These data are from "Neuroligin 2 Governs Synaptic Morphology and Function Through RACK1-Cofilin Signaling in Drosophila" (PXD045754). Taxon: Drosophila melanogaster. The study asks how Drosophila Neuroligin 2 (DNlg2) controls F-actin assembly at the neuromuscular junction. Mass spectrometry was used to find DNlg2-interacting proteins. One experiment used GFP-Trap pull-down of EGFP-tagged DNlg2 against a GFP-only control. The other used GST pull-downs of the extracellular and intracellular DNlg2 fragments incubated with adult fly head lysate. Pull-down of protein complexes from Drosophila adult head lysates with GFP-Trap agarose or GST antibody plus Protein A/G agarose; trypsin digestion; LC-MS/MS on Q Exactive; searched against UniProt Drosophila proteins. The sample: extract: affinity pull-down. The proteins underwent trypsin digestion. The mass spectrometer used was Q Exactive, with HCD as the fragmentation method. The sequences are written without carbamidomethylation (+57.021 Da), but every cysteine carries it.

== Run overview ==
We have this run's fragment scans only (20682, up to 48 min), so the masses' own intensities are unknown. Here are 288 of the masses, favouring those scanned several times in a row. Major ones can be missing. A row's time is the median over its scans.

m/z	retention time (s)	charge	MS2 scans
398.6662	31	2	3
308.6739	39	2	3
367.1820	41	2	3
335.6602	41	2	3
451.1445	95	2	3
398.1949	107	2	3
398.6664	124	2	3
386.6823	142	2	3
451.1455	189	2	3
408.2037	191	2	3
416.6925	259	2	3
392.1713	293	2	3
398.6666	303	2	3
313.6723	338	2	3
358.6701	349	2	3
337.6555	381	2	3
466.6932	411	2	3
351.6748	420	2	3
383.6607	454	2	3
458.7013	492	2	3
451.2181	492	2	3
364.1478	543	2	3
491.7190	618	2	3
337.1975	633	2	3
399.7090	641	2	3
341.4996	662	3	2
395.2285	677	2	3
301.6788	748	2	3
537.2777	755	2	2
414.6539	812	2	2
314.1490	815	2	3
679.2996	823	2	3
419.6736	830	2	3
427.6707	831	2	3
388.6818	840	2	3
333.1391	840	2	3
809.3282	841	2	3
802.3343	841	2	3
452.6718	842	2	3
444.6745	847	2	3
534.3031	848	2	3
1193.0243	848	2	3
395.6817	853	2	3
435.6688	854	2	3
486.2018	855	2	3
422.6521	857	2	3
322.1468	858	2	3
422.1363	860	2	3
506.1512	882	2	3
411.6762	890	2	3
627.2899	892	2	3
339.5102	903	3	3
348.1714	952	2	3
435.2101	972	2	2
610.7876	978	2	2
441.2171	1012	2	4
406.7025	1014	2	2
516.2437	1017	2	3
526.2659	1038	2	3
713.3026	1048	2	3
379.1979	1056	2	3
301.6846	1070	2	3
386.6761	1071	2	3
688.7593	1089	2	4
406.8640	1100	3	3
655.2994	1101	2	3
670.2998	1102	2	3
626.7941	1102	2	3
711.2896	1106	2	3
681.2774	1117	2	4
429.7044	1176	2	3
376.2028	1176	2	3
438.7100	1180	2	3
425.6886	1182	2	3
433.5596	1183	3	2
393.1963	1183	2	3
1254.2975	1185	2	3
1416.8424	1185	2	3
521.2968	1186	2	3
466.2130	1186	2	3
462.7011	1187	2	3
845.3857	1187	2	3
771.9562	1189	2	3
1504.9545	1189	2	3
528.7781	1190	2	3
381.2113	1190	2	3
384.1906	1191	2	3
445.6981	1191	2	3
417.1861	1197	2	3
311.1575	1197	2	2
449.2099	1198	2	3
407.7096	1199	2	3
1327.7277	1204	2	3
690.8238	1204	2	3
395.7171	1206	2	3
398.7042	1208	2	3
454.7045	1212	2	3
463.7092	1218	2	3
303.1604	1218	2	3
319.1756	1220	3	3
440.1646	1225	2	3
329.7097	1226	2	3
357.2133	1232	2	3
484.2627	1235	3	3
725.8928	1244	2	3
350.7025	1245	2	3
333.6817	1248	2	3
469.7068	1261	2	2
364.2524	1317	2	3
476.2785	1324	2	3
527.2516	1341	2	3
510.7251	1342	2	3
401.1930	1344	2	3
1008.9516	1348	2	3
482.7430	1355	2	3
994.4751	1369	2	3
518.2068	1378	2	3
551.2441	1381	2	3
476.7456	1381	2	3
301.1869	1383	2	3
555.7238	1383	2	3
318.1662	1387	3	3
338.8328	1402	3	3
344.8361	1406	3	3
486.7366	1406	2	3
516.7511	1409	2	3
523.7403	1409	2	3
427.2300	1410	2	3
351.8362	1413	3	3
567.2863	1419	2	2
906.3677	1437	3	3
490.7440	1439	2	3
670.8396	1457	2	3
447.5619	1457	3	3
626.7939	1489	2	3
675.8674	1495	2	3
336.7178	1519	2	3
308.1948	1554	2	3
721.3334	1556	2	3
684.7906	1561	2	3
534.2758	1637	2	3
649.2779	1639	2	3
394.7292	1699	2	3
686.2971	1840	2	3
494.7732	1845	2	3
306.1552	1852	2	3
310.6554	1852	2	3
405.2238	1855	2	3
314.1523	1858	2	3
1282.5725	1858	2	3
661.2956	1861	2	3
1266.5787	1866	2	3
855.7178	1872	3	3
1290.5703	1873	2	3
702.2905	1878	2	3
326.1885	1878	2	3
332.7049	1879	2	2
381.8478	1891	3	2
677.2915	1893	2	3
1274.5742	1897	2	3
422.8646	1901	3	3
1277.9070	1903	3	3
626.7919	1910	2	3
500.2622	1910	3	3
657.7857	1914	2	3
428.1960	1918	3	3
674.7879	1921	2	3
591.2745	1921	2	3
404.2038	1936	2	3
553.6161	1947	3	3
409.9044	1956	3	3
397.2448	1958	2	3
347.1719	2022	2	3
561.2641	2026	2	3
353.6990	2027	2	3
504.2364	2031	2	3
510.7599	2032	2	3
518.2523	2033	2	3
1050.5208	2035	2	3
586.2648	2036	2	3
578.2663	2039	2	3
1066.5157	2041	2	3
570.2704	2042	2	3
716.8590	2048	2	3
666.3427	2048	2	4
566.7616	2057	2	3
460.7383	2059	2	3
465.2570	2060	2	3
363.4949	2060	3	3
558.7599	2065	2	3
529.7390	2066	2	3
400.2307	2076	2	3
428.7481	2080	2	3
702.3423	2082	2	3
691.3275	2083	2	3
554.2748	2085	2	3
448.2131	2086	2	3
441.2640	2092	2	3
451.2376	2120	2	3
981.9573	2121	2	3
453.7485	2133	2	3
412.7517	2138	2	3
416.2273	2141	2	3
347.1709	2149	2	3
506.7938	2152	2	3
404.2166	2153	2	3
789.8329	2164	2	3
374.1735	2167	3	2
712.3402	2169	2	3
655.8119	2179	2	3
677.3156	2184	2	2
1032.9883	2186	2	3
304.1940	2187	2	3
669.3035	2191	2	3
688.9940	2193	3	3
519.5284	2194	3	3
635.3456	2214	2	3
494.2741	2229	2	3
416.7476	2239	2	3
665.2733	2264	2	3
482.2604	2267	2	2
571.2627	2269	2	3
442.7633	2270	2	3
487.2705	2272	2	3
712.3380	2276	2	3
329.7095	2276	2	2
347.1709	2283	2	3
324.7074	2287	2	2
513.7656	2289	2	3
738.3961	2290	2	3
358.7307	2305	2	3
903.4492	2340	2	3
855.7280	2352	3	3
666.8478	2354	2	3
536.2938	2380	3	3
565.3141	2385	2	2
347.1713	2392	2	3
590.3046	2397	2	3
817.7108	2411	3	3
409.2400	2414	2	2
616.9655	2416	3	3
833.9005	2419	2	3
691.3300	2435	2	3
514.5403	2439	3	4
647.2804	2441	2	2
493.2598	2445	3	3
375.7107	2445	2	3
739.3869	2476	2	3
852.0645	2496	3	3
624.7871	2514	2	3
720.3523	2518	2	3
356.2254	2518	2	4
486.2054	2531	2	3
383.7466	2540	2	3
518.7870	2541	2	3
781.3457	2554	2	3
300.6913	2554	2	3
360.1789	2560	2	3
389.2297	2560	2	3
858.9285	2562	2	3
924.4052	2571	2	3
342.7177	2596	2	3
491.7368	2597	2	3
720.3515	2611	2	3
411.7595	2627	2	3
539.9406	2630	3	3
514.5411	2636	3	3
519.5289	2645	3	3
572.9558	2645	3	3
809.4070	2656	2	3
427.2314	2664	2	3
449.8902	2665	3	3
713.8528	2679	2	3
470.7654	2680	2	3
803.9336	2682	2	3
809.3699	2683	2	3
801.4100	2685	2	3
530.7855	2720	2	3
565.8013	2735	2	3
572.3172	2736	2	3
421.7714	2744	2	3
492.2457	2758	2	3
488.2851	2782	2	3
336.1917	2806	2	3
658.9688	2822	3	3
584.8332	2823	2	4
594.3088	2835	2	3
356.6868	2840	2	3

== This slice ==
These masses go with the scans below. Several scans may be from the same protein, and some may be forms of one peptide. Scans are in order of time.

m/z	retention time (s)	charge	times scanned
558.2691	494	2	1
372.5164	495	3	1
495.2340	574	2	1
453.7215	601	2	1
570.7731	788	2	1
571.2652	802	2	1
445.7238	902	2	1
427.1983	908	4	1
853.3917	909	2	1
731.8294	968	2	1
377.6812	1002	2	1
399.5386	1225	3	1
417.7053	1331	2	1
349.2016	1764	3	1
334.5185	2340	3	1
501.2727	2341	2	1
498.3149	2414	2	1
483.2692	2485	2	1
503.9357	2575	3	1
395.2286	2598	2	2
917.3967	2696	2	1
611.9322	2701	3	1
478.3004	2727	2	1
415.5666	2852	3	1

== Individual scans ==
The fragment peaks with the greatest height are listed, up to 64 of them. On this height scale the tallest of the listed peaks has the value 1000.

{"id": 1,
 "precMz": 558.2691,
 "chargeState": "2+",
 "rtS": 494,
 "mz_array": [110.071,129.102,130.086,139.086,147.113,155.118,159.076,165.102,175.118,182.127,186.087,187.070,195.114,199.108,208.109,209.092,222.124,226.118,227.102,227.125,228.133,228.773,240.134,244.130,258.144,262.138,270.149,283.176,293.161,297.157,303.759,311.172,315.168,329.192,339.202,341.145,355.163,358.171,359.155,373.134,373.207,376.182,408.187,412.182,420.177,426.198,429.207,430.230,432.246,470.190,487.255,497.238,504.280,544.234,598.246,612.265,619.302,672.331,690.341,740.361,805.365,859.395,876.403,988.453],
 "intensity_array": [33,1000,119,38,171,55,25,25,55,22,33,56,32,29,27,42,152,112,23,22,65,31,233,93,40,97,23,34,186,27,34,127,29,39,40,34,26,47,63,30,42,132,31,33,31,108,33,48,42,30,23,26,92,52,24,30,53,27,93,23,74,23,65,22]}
Candidates, best first:
- (pyro)-QKADADKNDK (prob. 99%)
Source protein: Heat shock protein 83 (Hsp83, P02828)
Fragment annotation:
147.11 y1
262.14 y2
376.18 y3
504.28 y4
619.30 y5
690.34 y6
805.37 y7
876.40 y8
240.13 b2
311.17 b3
426.20 b4
497.24 b5
612.27 b6
740.36 b7
129.10 y1-H2O
130.09 y1-NH3
244.13 y2-H2O
358.17 y3-H2O
359.16 y3-NH3
487.26 y4-NH3
672.33 y6-H2O
859.40 y8-NH3
222.12 b2-H2O
293.16 b3-H2O
408.19 b4-H2O
283.18 a3
159.08 int AD-CO
187.07 int AD
315.17 int KAD
373.13 int ADAD
429.21 int ADKN

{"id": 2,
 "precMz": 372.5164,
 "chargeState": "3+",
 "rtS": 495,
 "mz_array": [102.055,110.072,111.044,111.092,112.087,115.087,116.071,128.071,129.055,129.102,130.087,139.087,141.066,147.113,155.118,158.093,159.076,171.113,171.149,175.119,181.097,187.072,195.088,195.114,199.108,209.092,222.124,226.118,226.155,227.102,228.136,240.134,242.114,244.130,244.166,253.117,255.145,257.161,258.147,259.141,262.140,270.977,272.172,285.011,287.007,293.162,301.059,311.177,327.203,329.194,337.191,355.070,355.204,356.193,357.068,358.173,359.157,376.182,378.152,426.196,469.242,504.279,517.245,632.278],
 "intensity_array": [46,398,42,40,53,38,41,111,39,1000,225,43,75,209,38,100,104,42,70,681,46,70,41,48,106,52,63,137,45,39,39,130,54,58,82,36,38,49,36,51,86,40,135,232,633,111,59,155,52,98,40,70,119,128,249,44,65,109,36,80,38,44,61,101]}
Same neutral mass as scan 1, in a different charge state and at about the same time. The peaks in common include scan 1's b2, b4, y1, y2, y3 and y4.
Candidates, best first:
- (pyro)-QKADADKNDK (prob. 99%)
Source protein: Heat shock protein 83 (Hsp83, P02828)
Fragment annotation:
147.11 y1
262.14 y2
376.18 y3
504.28 y4
240.13 b2
426.20 b4
129.10 y1-H2O
130.09 y1-NH3
244.13 y2-H2O
358.17 y3-H2O
359.16 y3-NH3
222.12 b2-H2O
293.16 b3-H2O

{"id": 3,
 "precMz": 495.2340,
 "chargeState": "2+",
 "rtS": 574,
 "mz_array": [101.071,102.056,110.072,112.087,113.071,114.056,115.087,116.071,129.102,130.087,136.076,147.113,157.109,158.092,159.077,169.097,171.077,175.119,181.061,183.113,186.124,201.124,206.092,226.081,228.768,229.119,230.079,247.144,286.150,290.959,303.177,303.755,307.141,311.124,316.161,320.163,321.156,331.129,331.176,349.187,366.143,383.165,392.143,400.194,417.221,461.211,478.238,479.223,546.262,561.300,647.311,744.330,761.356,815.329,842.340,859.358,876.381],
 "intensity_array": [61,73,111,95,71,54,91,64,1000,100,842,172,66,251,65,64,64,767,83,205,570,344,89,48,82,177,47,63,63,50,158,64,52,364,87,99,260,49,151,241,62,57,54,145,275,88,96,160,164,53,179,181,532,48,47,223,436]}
Candidates, best first:
- IDNTENQR (prob. 99%)
Source protein: Probable N-acetyltransferase san (san, Q9NHD5)
Fragment annotation:
175.12 y1
303.18 y2
417.22 y3
546.26 y4
647.31 y5
761.36 y6
876.38 y7
229.12 b2
157.11 y1-H2O
158.09 y1-NH3
286.15 y2-NH3
400.19 y3-NH3
744.33 y6-NH3
859.36 y7-NH3
201.12 a2
101.07 immonium Q
102.06 immonium E
112.09 immonium R-NH3

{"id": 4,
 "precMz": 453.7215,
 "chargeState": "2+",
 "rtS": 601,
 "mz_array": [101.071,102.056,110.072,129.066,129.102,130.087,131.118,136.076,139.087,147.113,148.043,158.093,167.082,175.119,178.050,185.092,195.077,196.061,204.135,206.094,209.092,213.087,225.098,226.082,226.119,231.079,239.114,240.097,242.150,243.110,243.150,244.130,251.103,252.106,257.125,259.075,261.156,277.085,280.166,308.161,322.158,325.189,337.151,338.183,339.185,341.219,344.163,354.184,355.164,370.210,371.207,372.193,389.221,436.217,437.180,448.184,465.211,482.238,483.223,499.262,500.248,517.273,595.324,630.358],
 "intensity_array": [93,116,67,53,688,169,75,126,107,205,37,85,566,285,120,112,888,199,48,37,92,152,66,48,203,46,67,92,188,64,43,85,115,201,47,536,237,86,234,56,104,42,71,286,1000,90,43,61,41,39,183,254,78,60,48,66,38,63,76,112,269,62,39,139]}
Candidates, best first:
- EM(ox)LQQNK (prob. 99%)
Source protein: Heat shock protein 83 (Hsp83, P02828)
Fragment annotation:
147.11 y1
261.16 y2
517.27 y4
630.36 y5
277.09 b2
129.10 y1-H2O
130.09 y1-NH3
244.13 y2-NH3
371.21 y3-H2O
372.19 y3-NH3
499.26 y4-H2O
500.25 y4-NH3
213.09 b2-CH4SO
259.08 b2-H2O
102.06 a1
370.21 int LQQ
101.07 immonium Q

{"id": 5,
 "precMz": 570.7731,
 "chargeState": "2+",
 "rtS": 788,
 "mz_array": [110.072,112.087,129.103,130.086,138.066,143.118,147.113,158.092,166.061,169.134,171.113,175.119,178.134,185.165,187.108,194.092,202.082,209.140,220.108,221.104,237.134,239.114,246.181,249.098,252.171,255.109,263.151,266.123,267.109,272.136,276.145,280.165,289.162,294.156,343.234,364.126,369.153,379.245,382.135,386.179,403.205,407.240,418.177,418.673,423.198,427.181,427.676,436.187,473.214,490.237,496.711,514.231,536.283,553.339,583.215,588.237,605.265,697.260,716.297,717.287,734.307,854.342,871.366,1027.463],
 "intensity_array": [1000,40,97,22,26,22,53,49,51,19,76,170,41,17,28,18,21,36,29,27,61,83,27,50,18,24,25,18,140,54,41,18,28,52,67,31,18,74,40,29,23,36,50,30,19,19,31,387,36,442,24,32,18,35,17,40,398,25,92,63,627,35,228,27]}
Candidates, best first:
- LGVHEDSNNR (prob. 99%)
Source protein: Heat shock protein 83 (Hsp83, P02828)
Fragment annotation:
175.12 y1
289.16 y2
403.21 y3
490.24 y4
605.27 y5
734.31 y6
871.37 y7
436.19 y7^2
1027.46 y9
514.23 y9^2
171.11 b2
407.24 b4
536.28 b5
158.09 y1-NH3
272.14 y2-NH3
386.18 y3-NH3
473.21 y4-NH3
588.24 y5-NH3
716.30 y6-H2O
717.29 y6-NH3
854.34 y7-NH3
427.18 y7-H2O^2
427.68 y7-NH3^2
252.17 b3-H2O
143.12 a2
379.25 a4
202.08 int SN
209.14 int VH-CO
237.13 int VH
239.11 int HE-CO
249.10 int HE-H2O
267.11 int HE
294.16 int GVH
364.13 int HED-H2O
382.14 int HED
423.20 int GVHE
110.07 immonium H
112.09 immonium R-NH3

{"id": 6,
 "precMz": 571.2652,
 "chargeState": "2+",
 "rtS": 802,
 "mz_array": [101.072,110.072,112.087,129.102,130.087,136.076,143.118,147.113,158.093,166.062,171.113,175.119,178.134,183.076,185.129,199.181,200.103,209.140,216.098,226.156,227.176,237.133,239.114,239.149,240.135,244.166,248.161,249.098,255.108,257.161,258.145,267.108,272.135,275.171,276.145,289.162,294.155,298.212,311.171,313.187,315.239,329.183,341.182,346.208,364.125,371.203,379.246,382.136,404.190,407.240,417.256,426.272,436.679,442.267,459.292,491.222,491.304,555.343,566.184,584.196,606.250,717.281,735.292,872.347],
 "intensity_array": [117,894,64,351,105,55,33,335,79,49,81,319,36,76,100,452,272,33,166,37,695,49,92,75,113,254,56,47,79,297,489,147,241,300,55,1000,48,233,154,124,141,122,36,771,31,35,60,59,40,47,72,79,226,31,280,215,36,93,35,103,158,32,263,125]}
Compared with scan 5, the neutral mass is about 0.98 Da heavier. The peaks in common include that scan's b2, b4, y1 and y2. Shifted by that mass: scan 5's y3 to 404.19, y4 to 491.22, y5 to 606.25, y6 to 735.29, y7 to 872.35.
Candidates, best first:
- LGVHEDSN(deam)NR (prob. 99%)
Source protein: Heat shock protein 83 (Hsp83, P02828)
Fragment annotation:
175.12 y1
289.16 y2
404.19 y3
491.22 y4
606.25 y5
735.29 y6
872.35 y7
436.68 y7^2
171.11 b2
407.24 b4
158.09 y1-NH3
272.14 y2-NH3
717.28 y6-H2O
143.12 a2
379.25 a4
294.16 int GVH
364.13 int HED-H2O
382.14 int HED
110.07 immonium H
112.09 immonium R-NH3

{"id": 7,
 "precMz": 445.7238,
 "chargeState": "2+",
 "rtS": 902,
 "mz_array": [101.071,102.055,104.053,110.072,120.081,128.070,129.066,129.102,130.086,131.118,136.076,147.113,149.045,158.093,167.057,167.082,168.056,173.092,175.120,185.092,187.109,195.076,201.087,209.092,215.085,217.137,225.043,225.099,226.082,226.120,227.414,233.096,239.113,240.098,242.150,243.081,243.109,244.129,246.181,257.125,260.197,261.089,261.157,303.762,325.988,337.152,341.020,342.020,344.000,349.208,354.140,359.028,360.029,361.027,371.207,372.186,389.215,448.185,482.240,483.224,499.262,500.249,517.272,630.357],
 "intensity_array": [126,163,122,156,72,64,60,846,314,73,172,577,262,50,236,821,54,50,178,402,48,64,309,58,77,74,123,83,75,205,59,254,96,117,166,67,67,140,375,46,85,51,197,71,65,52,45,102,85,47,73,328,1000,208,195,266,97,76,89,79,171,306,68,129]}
Relative to scan 4, this peptide measures about 16.00 Da lighter. Shared peaks include that scan's y1, y2, y4 and y5. Moved by the same mass: scan 4's b2 to 261.09.
Candidates, best first:
- EMLQQNK (prob. 98%)
Source protein: Heat shock protein 83 (Hsp83, P02828)
Fragment annotation:
147.11 y1
261.16 y2
389.22 y3
517.27 y4
630.36 y5
261.09 b2
129.10 y1-H2O
130.09 y1-NH3
244.13 y2-NH3
372.19 y3-NH3
499.26 y4-H2O
500.25 y4-NH3
243.08 b2-H2O
102.06 a1
233.10 a2
101.07 immonium Q
104.05 immonium M

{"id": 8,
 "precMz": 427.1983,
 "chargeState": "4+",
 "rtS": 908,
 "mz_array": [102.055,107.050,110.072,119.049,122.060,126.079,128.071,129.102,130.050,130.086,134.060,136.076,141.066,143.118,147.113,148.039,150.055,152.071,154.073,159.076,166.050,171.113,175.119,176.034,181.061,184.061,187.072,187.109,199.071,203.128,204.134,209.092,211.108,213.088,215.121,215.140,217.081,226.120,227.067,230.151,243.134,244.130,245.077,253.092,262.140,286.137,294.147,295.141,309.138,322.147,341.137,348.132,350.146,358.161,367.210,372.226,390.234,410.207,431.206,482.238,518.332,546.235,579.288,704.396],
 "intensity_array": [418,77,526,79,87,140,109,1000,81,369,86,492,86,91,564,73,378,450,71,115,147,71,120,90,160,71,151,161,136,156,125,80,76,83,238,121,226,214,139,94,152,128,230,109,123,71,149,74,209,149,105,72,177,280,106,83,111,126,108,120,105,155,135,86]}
Candidates, best first:
- IEDVGEDEDADKKDK (prob. 99%)
Source protein: Heat shock protein 83 (Hsp83, P02828)
Fragment annotation:
147.11 y1
262.14 y2
390.23 y3
518.33 y4
704.40 y6
243.13 b2
358.16 b3
129.10 y1-H2O
130.09 y1-NH3
244.13 y2-H2O
372.23 y3-H2O
187.11 y3-NH3^2
215.14 a2
102.06 immonium E

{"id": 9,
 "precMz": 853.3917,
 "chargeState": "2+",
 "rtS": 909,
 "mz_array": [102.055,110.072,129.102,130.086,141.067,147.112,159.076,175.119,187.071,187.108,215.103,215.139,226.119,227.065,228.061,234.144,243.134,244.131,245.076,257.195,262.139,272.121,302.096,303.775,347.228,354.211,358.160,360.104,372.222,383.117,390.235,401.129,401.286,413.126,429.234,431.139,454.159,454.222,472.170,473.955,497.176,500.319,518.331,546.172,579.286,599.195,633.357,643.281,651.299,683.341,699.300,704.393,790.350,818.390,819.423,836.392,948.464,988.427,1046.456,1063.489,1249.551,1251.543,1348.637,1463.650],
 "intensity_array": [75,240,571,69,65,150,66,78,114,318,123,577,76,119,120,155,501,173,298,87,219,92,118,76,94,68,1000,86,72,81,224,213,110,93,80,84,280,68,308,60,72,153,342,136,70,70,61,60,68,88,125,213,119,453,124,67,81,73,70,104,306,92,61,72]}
The same neutral mass as scan 8, in a different charge state and at about the same time. The peaks in common include that scan's b2, b3, y1, y2, y3, y4 and y6.
Candidates, best first:
- IEDVGEDEDADKKDK (prob. 99%)
Source protein: Heat shock protein 83 (Hsp83, P02828)
Fragment annotation:
147.11 y1
262.14 y2
390.24 y3
518.33 y4
633.36 y5
704.39 y6
819.42 y7
948.46 y8
1063.49 y9
1249.55 y11
1463.65 y13
243.13 b2
358.16 b3
129.10 y1-H2O
130.09 y1-NH3
244.13 y2-H2O
372.22 y3-H2O
500.32 y4-H2O
1046.46 y9-NH3
215.14 a2
159.08 int GE-CO
187.07 int GE
187.11 int DV-CO
215.10 int DV
227.07 int ED-H2O
245.08 int ED
257.20 int KK
302.10 int GED
360.10 int DED
431.14 int GEDE
102.06 immonium E

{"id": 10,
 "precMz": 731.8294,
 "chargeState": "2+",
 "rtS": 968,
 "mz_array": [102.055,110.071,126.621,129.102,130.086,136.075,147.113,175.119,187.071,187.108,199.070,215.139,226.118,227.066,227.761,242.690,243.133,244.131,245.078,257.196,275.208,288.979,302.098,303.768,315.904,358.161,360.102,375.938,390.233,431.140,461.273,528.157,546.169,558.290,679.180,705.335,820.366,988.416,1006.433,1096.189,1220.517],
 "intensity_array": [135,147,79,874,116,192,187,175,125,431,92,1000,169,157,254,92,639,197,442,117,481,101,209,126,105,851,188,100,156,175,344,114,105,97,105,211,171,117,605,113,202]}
Compared with scan 8, the neutral mass is about 243.12 Da lighter. The peaks in common include that scan's b2, b3 and y1. Moved by the same mass: that scan's y4 to 275.21 (y2 here), y6 to 461.27 (y4 here).
Candidates, best first:
- IEDVGEDEDADKK (prob. 99%)
Source protein: Heat shock protein 83 (Hsp83, P02828)
Fragment annotation:
147.11 y1
275.21 y2
390.23 y3
461.27 y4
705.34 y6
820.37 y7
1006.43 y9
1220.52 y11
243.13 b2
358.16 b3
129.10 y1-H2O
130.09 y1-NH3
257.20 y2-H2O
558.29 y5-H2O
988.42 y9-H2O
215.14 a2
187.07 int GE
227.07 int ED-H2O
244.13 int DK
245.08 int ED
302.10 int GED
360.10 int DED
431.14 int GEDE
102.06 immonium E

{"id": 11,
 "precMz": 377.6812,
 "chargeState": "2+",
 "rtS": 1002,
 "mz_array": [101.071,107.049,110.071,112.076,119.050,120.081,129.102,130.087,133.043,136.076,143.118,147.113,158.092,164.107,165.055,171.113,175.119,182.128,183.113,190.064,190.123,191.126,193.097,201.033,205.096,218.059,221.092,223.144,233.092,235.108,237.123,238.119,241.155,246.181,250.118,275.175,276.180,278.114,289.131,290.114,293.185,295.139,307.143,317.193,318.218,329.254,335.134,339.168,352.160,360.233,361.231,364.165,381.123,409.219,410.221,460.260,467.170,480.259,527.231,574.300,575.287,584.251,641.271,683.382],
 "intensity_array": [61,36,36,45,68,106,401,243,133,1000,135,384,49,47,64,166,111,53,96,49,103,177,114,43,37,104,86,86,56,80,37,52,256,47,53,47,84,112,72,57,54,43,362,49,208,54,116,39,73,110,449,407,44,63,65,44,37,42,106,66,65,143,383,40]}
Candidates, best first:
- LGGYGCK (prob. 99%)
Source protein: lysozyme (l(2)k04810, Q7JYZ0)
Fragment annotation:
147.11 y1
307.14 y2
364.17 y3
527.23 y4
584.25 y5
641.27 y6
171.11 b2
129.10 y1-H2O
130.09 y1-NH3
289.13 y2-H2O
290.11 y2-NH3
143.12 a2
190.06 int GC-CO
193.10 int GY-CO
218.06 int GC
221.09 int GY
278.11 int GGY
335.13 int GGYG
381.12 int YGC
133.04 immonium C(cam)
136.08 immonium Y

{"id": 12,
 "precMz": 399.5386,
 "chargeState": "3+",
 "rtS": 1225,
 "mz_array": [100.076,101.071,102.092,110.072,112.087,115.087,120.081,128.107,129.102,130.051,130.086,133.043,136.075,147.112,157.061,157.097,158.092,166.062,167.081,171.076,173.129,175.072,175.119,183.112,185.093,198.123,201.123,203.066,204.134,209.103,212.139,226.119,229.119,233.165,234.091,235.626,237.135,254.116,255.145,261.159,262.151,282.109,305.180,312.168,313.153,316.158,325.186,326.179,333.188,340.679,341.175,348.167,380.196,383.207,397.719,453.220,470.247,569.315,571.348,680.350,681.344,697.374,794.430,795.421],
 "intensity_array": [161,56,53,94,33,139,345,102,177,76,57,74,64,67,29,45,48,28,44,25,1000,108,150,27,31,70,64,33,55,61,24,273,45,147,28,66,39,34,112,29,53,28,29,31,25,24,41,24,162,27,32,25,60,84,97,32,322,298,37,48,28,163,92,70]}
Candidates, best first:
- SLDSPQVHASR (prob. 99%)
Source protein: Heat shock protein 83 (Hsp83, P02828)
Fragment annotation:
175.12 y1
262.15 y2
333.19 y3
470.25 y4
235.63 y4^2
569.32 y5
697.37 y6
794.43 y7
397.72 y7^2
201.12 b2
158.09 y1-NH3
316.16 y3-NH3
453.22 y4-NH3
680.35 y6-NH3
340.68 y6-NH3^2
183.11 b2-H2O
173.13 a2
157.10 int SP-CO
167.08 int SP-H2O
175.07 int DS-CO
185.09 int SP
198.12 int PQ-CO
203.07 int DS
209.10 int HA
226.12 int PQ
229.12 int LD
237.14 int VH
313.15 int SPQ
325.19 int PQV
101.07 immonium Q
110.07 immonium H
112.09 immonium R-NH3

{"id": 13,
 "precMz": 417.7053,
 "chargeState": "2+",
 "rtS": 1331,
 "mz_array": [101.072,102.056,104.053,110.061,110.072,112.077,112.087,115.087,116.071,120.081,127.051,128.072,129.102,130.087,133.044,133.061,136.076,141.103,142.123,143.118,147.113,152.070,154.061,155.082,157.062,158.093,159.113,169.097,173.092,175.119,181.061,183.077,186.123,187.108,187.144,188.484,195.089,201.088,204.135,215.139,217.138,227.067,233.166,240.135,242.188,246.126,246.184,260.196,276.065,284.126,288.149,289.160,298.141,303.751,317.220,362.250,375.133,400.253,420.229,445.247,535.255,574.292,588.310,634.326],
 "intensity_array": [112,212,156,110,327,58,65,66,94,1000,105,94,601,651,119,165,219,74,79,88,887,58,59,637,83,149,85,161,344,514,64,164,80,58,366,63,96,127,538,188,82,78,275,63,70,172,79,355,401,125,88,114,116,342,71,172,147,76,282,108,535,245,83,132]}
Candidates, best first:
- EAVDCLK (prob. 99%)
Source protein: Probable cytochrome P450 9f2 (Cyp9f2, Q9VG82)
Fragment annotation:
147.11 y1
260.20 y2
420.23 y3
535.26 y4
634.33 y5
201.09 b2
129.10 y1-H2O
130.09 y1-NH3
242.19 y2-H2O
183.08 b2-H2O
102.06 a1
173.09 a2
375.13 int VDC
133.04 immonium C(cam)

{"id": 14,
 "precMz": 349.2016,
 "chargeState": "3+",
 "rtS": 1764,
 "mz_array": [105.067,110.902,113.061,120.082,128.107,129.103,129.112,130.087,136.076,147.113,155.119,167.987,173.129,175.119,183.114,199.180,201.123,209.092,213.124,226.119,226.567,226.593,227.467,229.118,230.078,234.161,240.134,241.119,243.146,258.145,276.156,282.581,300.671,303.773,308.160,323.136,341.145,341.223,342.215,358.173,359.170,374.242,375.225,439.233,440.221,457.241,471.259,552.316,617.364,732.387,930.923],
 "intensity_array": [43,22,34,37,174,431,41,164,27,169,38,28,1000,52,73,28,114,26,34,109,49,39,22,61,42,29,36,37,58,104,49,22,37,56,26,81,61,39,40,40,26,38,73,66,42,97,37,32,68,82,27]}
Candidates, best first:
- SILDNKVEK (prob. 99%)
Source protein: Heat shock protein 83 (Hsp83, P02828)
Fragment annotation:
147.11 y1
276.16 y2
375.23 y3
617.36 y5
732.39 y6
201.12 b2
129.10 y1-H2O
130.09 y1-NH3
258.15 y2-H2O
300.67 y5-NH3^2
183.11 b2-H2O
173.13 a2
229.12 int LD
230.08 int DN
243.15 int NK
342.22 int NKV
358.17 int DNK
457.24 int DNKV
471.26 int LDNK

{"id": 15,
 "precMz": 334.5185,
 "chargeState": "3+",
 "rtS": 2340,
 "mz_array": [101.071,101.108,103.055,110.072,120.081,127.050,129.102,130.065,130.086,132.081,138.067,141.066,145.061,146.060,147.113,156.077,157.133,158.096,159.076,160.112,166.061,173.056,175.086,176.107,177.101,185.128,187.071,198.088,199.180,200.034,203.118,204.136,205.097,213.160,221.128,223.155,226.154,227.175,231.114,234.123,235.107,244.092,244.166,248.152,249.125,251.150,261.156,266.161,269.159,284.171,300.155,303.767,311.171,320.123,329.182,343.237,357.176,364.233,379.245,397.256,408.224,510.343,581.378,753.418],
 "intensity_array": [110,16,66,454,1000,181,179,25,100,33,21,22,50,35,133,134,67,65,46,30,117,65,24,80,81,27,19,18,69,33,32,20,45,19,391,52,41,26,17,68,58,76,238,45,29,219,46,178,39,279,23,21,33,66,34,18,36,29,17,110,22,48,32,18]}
Candidates, best first:
- TFGDAIIHK (prob. 99%)
Source protein: GM14349p (anon-WO0153538.36, Q9VAC1)
Fragment annotation:
147.11 y1
284.17 y2
397.26 y3
510.34 y4
581.38 y5
753.42 y7
249.13 b2
129.10 y1-H2O
130.09 y1-NH3
266.16 y2-H2O
379.25 y3-H2O
231.11 b2-H2O
221.13 a2
145.06 int GD-CO
157.13 int AI-CO
159.08 int DA-CO
173.06 int GD
177.10 int FG-CO
185.13 int AI
187.07 int DA
199.18 int II-CO
205.10 int FG
223.16 int IH-CO
227.18 int II
244.09 int GDA
251.15 int IH
300.16 int DAI
320.12 int FGD
357.18 int GDAI
364.23 int IIH
101.11 immonium K
110.07 immonium H
120.08 immonium F

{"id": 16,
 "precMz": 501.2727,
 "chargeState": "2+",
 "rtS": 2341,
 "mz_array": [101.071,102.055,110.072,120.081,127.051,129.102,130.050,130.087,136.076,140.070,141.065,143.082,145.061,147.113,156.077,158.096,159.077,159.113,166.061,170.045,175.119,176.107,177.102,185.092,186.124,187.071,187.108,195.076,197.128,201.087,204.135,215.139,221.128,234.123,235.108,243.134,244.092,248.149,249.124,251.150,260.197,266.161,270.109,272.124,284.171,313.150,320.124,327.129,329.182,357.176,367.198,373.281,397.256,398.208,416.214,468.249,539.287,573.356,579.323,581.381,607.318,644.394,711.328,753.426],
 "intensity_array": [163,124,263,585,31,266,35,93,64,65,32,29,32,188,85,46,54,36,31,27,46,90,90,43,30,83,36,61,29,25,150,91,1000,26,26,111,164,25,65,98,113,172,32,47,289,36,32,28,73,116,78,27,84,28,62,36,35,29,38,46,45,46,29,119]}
The same neutral mass as scan 15, in a different charge state and at about the same time. Recurring here: scan 15's b2, y1, y2, y3, y5 and y7.
Candidates, best first:
- TFGDAIIHK (prob. 99%)
Source protein: GM14349p (anon-WO0153538.36, Q9VAC1)
Fragment annotation:
147.11 y1
284.17 y2
397.26 y3
581.38 y5
753.43 y7
249.12 b2
129.10 y1-H2O
130.09 y1-NH3
266.16 y2-H2O
221.13 a2
159.08 int DA-CO
187.07 int DA
244.09 int GDA
251.15 int IH
320.12 int FGD
357.18 int GDAI
110.07 immonium H
120.08 immonium F

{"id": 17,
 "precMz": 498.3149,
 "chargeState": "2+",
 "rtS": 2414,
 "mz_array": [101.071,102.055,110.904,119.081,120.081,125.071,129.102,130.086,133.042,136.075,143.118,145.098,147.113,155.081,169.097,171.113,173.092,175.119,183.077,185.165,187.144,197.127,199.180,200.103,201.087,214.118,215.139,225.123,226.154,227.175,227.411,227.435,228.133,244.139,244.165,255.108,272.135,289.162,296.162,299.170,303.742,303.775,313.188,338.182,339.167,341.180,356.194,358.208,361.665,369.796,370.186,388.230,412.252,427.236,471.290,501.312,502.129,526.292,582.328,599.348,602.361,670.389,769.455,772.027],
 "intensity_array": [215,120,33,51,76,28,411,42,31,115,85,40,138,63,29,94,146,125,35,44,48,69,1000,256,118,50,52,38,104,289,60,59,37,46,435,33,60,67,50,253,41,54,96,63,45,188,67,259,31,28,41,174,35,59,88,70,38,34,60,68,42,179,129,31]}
Candidates, best first:
- LIVAQINPK (prob. 99%)
Source protein: GM14349p (anon-WO0153538.36, Q9VAC1)
Fragment annotation:
147.11 y1
244.17 y2
358.21 y3
471.29 y4
599.35 y5
670.39 y6
769.46 y7
227.18 b2
129.10 y1-H2O
130.09 y1-NH3
226.15 y2-H2O
341.18 y3-NH3
582.33 y5-NH3
199.18 a2
143.12 int VA-CO
171.11 int VA
200.10 int AQ
228.13 int IN
299.17 int VAQ
313.19 int AQI
356.19 int QIN
412.25 int IVAQ
101.07 immonium Q

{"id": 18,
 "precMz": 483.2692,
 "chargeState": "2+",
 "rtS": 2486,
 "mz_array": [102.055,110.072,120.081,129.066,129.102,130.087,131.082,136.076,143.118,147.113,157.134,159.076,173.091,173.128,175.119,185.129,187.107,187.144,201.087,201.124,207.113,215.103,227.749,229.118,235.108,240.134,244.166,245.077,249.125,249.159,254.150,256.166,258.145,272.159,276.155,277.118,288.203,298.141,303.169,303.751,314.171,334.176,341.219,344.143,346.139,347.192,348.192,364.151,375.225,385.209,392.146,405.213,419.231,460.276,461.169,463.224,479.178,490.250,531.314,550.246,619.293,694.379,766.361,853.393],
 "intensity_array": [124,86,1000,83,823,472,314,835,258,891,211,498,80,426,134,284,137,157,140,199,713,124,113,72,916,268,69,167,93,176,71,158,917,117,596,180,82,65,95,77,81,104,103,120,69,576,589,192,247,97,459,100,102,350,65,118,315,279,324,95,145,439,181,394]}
Candidates, best first:
- TGIYALAEK (prob. 99%)
Source protein: SD11922p (Spn55B, Q7JV69)
Fragment annotation:
147.11 y1
276.16 y2
347.19 y3
460.28 y4
531.31 y5
694.38 y6
159.08 b2
272.16 b3
129.10 y1-H2O
130.09 y1-NH3
258.15 y2-H2O
254.15 b3-H2O
131.08 a2
244.17 a3
256.17 int ALA
314.17 int LAE
334.18 int GIY
385.21 int ALAE
405.21 int GIYA
419.23 int YALA
102.06 immonium E
136.08 immonium Y
Looks chimeric with: ISFEDVEK, 2+, precursor 483.74. Ions: b2 201.12, b3 348.19, y3 375.23, y4 490.25, y5 619.29, y6 766.36, y7 853.39

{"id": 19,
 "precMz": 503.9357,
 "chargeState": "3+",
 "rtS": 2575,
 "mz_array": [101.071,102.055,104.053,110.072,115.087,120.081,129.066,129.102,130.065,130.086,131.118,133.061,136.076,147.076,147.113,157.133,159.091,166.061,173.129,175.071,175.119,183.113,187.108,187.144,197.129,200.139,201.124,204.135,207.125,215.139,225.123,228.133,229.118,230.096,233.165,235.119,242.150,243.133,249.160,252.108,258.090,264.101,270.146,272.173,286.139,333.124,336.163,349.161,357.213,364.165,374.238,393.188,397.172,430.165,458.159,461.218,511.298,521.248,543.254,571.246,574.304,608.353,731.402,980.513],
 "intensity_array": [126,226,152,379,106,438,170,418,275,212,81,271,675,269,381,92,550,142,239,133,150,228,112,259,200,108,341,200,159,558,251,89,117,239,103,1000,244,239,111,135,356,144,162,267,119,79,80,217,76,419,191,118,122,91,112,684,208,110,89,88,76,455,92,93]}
Candidates, best first:
- SSIELGDVTPHNIK (prob. 90%)
Source protein: Probable N-acetyltransferase san (san, Q9NHD5)
Fragment annotation:
147.11 y1
374.24 y3
511.30 y4
608.35 y5
980.51 y9
175.07 b2
129.10 y1-H2O
130.09 y1-NH3
357.21 y3-NH3
270.15 b3-H2O
147.08 a2
102.06 immonium E
110.07 immonium H

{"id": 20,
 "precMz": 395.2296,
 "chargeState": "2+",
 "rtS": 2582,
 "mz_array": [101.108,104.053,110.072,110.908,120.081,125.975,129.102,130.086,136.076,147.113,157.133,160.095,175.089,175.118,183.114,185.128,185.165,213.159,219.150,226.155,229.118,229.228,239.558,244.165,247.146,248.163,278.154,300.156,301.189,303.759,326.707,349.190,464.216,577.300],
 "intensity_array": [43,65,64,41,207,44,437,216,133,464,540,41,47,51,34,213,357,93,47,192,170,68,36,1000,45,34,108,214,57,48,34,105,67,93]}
Candidates, best first:
- LVLDAMK (prob. 99%)
Source protein: Probable cytochrome P450 9f2 (Cyp9f2, Q9VG82)
Fragment annotation:
147.11 y1
278.15 y2
349.19 y3
464.22 y4
577.30 y5
213.16 b2
129.10 y1-H2O
130.09 y1-NH3
185.17 a2
300.16 int LDA
101.11 immonium K
104.05 immonium M

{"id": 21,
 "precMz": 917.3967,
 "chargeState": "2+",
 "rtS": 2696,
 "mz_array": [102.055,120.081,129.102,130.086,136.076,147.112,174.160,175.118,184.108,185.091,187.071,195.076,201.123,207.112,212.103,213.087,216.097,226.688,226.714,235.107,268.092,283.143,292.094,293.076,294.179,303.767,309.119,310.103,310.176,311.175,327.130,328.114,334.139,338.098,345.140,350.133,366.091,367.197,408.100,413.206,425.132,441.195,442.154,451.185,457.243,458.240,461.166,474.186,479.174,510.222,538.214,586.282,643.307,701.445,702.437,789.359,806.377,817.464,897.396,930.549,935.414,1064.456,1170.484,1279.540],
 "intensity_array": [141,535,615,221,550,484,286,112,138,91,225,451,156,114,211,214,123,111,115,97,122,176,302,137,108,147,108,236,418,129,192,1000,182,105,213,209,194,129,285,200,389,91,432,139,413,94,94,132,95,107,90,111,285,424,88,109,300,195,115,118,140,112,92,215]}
Candidates, best first:
- NPDDISQEEYGEFYK (prob. 99%)
Source protein: Heat shock protein 83 (Hsp83, P02828)
Fragment annotation:
147.11 y1
310.18 y2
457.24 y3
586.28 y4
643.31 y5
806.38 y6
935.41 y7
1064.46 y8
1279.54 y10
212.10 b2
327.13 b3
442.15 b4
129.10 y1-H2O
130.09 y1-NH3
195.08 b2-NH3
309.12 b3-H2O
310.10 b3-NH3
425.13 b4-NH3
538.21 b5-NH3
184.11 a2
185.09 int PD-CO
187.07 int GE
201.12 int IS
213.09 int PD
216.10 int SQ
328.11 int PDD
334.14 int GEF
345.14 int SQE
350.13 int EYG
441.20 int PDDI
479.17 int EEYG
102.06 immonium E
120.08 immonium F
136.08 immonium Y

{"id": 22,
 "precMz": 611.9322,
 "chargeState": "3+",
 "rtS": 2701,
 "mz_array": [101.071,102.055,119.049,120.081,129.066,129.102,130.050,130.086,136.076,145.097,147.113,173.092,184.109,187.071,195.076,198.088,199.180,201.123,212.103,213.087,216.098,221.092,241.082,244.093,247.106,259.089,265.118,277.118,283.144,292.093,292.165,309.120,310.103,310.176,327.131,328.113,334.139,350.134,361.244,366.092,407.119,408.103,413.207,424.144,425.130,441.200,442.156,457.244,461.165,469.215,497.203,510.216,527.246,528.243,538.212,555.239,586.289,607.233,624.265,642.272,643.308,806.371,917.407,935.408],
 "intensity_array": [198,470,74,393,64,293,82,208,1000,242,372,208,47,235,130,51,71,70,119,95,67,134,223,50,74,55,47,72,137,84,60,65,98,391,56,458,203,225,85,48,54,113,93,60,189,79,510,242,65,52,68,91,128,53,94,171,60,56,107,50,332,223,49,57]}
Same neutral mass as scan 21, at another charge and at about the same time. Shared peaks include that scan's b4, y1, y2, y3, y4, y5, y6 and y7.
Candidates, best first:
- NPDDISQEEYGEFYK (prob. 99%)
Source protein: Heat shock protein 83 (Hsp83, P02828)
Fragment annotation:
147.11 y1
310.18 y2
457.24 y3
586.29 y4
643.31 y5
806.37 y6
935.41 y7
212.10 b2
327.13 b3
442.16 b4
555.24 b5
642.27 b6
129.10 y1-H2O
130.09 y1-NH3
292.17 y2-H2O
917.41 y7-H2O
195.08 b2-NH3
309.12 b3-H2O
310.10 b3-NH3
424.14 b4-H2O
425.13 b4-NH3
538.21 b5-NH3
624.27 b6-H2O
184.11 a2
527.25 a5
187.07 int GE
198.09 int SQ-H2O
201.12 int IS
213.09 int PD
216.10 int SQ
221.09 int YG
277.12 int EF
328.11 int PDD
334.14 int GEF
350.13 int EYG
441.20 int PDDI
497.20 int YGEF
101.07 immonium Q
102.06 immonium E
120.08 immonium F
136.08 immonium Y

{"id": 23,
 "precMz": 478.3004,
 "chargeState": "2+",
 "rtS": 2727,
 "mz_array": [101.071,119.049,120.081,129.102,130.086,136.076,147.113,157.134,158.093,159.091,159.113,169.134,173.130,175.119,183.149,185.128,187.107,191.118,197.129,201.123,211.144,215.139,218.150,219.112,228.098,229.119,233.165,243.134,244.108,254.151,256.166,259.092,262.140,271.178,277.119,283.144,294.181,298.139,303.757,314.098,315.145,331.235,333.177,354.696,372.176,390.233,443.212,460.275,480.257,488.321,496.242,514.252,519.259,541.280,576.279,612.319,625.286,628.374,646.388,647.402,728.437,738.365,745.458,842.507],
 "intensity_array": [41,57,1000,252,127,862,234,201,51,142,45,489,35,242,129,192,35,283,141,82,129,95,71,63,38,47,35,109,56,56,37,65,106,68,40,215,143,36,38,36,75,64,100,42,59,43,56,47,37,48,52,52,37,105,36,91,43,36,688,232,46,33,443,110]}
Candidates, best first:
- LPVGTSIIR (prob. 99%)
Source protein: RE02581p (Nrd1, Q5U158)
Fragment annotation:
175.12 y1
488.32 y4
646.39 y6
745.46 y7
842.51 y8
211.14 b2
158.09 y1-NH3
271.18 y2-NH3
628.37 y6-H2O
728.44 y7-NH3
183.15 a2
254.15 int PVG

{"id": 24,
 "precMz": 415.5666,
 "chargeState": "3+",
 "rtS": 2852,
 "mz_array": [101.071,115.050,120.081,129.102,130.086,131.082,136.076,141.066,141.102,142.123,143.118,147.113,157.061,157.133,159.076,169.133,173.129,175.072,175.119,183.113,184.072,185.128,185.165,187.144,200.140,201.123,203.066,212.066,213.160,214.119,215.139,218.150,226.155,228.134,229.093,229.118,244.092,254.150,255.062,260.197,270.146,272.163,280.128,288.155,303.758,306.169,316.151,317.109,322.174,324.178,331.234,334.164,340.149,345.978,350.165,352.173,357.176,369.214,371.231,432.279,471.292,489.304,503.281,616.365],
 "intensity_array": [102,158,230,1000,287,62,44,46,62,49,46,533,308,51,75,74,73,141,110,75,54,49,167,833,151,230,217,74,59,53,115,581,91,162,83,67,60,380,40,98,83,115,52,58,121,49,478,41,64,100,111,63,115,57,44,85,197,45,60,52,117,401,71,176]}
Candidates, best first:
- SDLVNNLGTIAK (prob. 99%)
Source protein: Heat shock protein 83 (Hsp83, P02828)
Fragment annotation:
147.11 y1
218.15 y2
331.23 y3
432.28 y4
489.30 y5
203.07 b2
316.15 b3
129.10 y1-H2O
130.09 y1-NH3
200.14 y2-H2O
201.12 y2-NH3
471.29 y5-H2O
175.07 a2
288.16 a3
254.15 int LGT-H2O
272.16 int LGT

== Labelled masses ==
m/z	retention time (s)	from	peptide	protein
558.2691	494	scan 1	(pyro)-QKADADKNDK	Hsp83
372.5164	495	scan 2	(pyro)-QKADADKNDK	Hsp83
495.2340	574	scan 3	IDNTENQR	san
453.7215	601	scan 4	EM(ox)LQQNK	Hsp83
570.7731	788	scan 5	LGVHEDSNNR	Hsp83
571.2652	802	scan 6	LGVHEDSN(deam)NR	Hsp83
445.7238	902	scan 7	EMLQQNK	Hsp83
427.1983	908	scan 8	IEDVGEDEDADKKDK	Hsp83
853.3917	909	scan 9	IEDVGEDEDADKKDK	Hsp83
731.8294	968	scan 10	IEDVGEDEDADKK	Hsp83
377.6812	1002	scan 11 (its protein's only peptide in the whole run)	LGGYGCK	lysozyme (Q7JYZ0) (rests on one peptide)
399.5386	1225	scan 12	SLDSPQVHASR	Hsp83
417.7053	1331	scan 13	EAVDCLK	Cyp9f2
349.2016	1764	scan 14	SILDNKVEK	Hsp83
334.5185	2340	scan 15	TFGDAIIHK	GM14349p (Q9VAC1)
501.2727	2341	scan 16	TFGDAIIHK	GM14349p (Q9VAC1)
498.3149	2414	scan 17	LIVAQINPK	GM14349p (Q9VAC1)
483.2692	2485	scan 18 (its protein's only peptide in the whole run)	TGIYALAEK	Spn55B (rests on one peptide)
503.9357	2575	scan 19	SSIELGDVTPHNIK	san
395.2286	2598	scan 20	LVLDAMK	Cyp9f2
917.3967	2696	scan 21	NPDDISQEEYGEFYK	Hsp83
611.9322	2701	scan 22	NPDDISQEEYGEFYK	Hsp83
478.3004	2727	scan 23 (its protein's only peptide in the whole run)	LPVGTSIIR	Nrd1 (rests on one peptide)
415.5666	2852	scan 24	SDLVNNLGTIAK	Hsp83

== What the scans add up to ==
- Scans 1, 2, 4, 5, 6, 7, 8, 9, 10, 12, 14, 21, 22 and 24: 9 peptides of Heat shock protein 83 (Hsp83, P02828). These scans cover residues 89-100, 243-257, 285-299, 386-392, 432-441, 562-570, 633-642 and 662-672 of its 717 residues.
- Scans 3 and 19: 2 peptides of Probable N-acetyltransferase san (san, Q9NHD5). These scans cover residues 4-17 and 63-70 of its 184 residues.
- Scans 13 and 20: 2 peptides of Probable cytochrome P450 9f2 (Cyp9f2, Q9VG82). These scans cover residues 163-169 and 260-266 of its 516 residues.
- Scans 15, 16 and 17: 2 peptides of GM14349p (anon-WO0153538.36, Q9VAC1). These scans cover residues 189-197 and 201-209 of its 477 residues.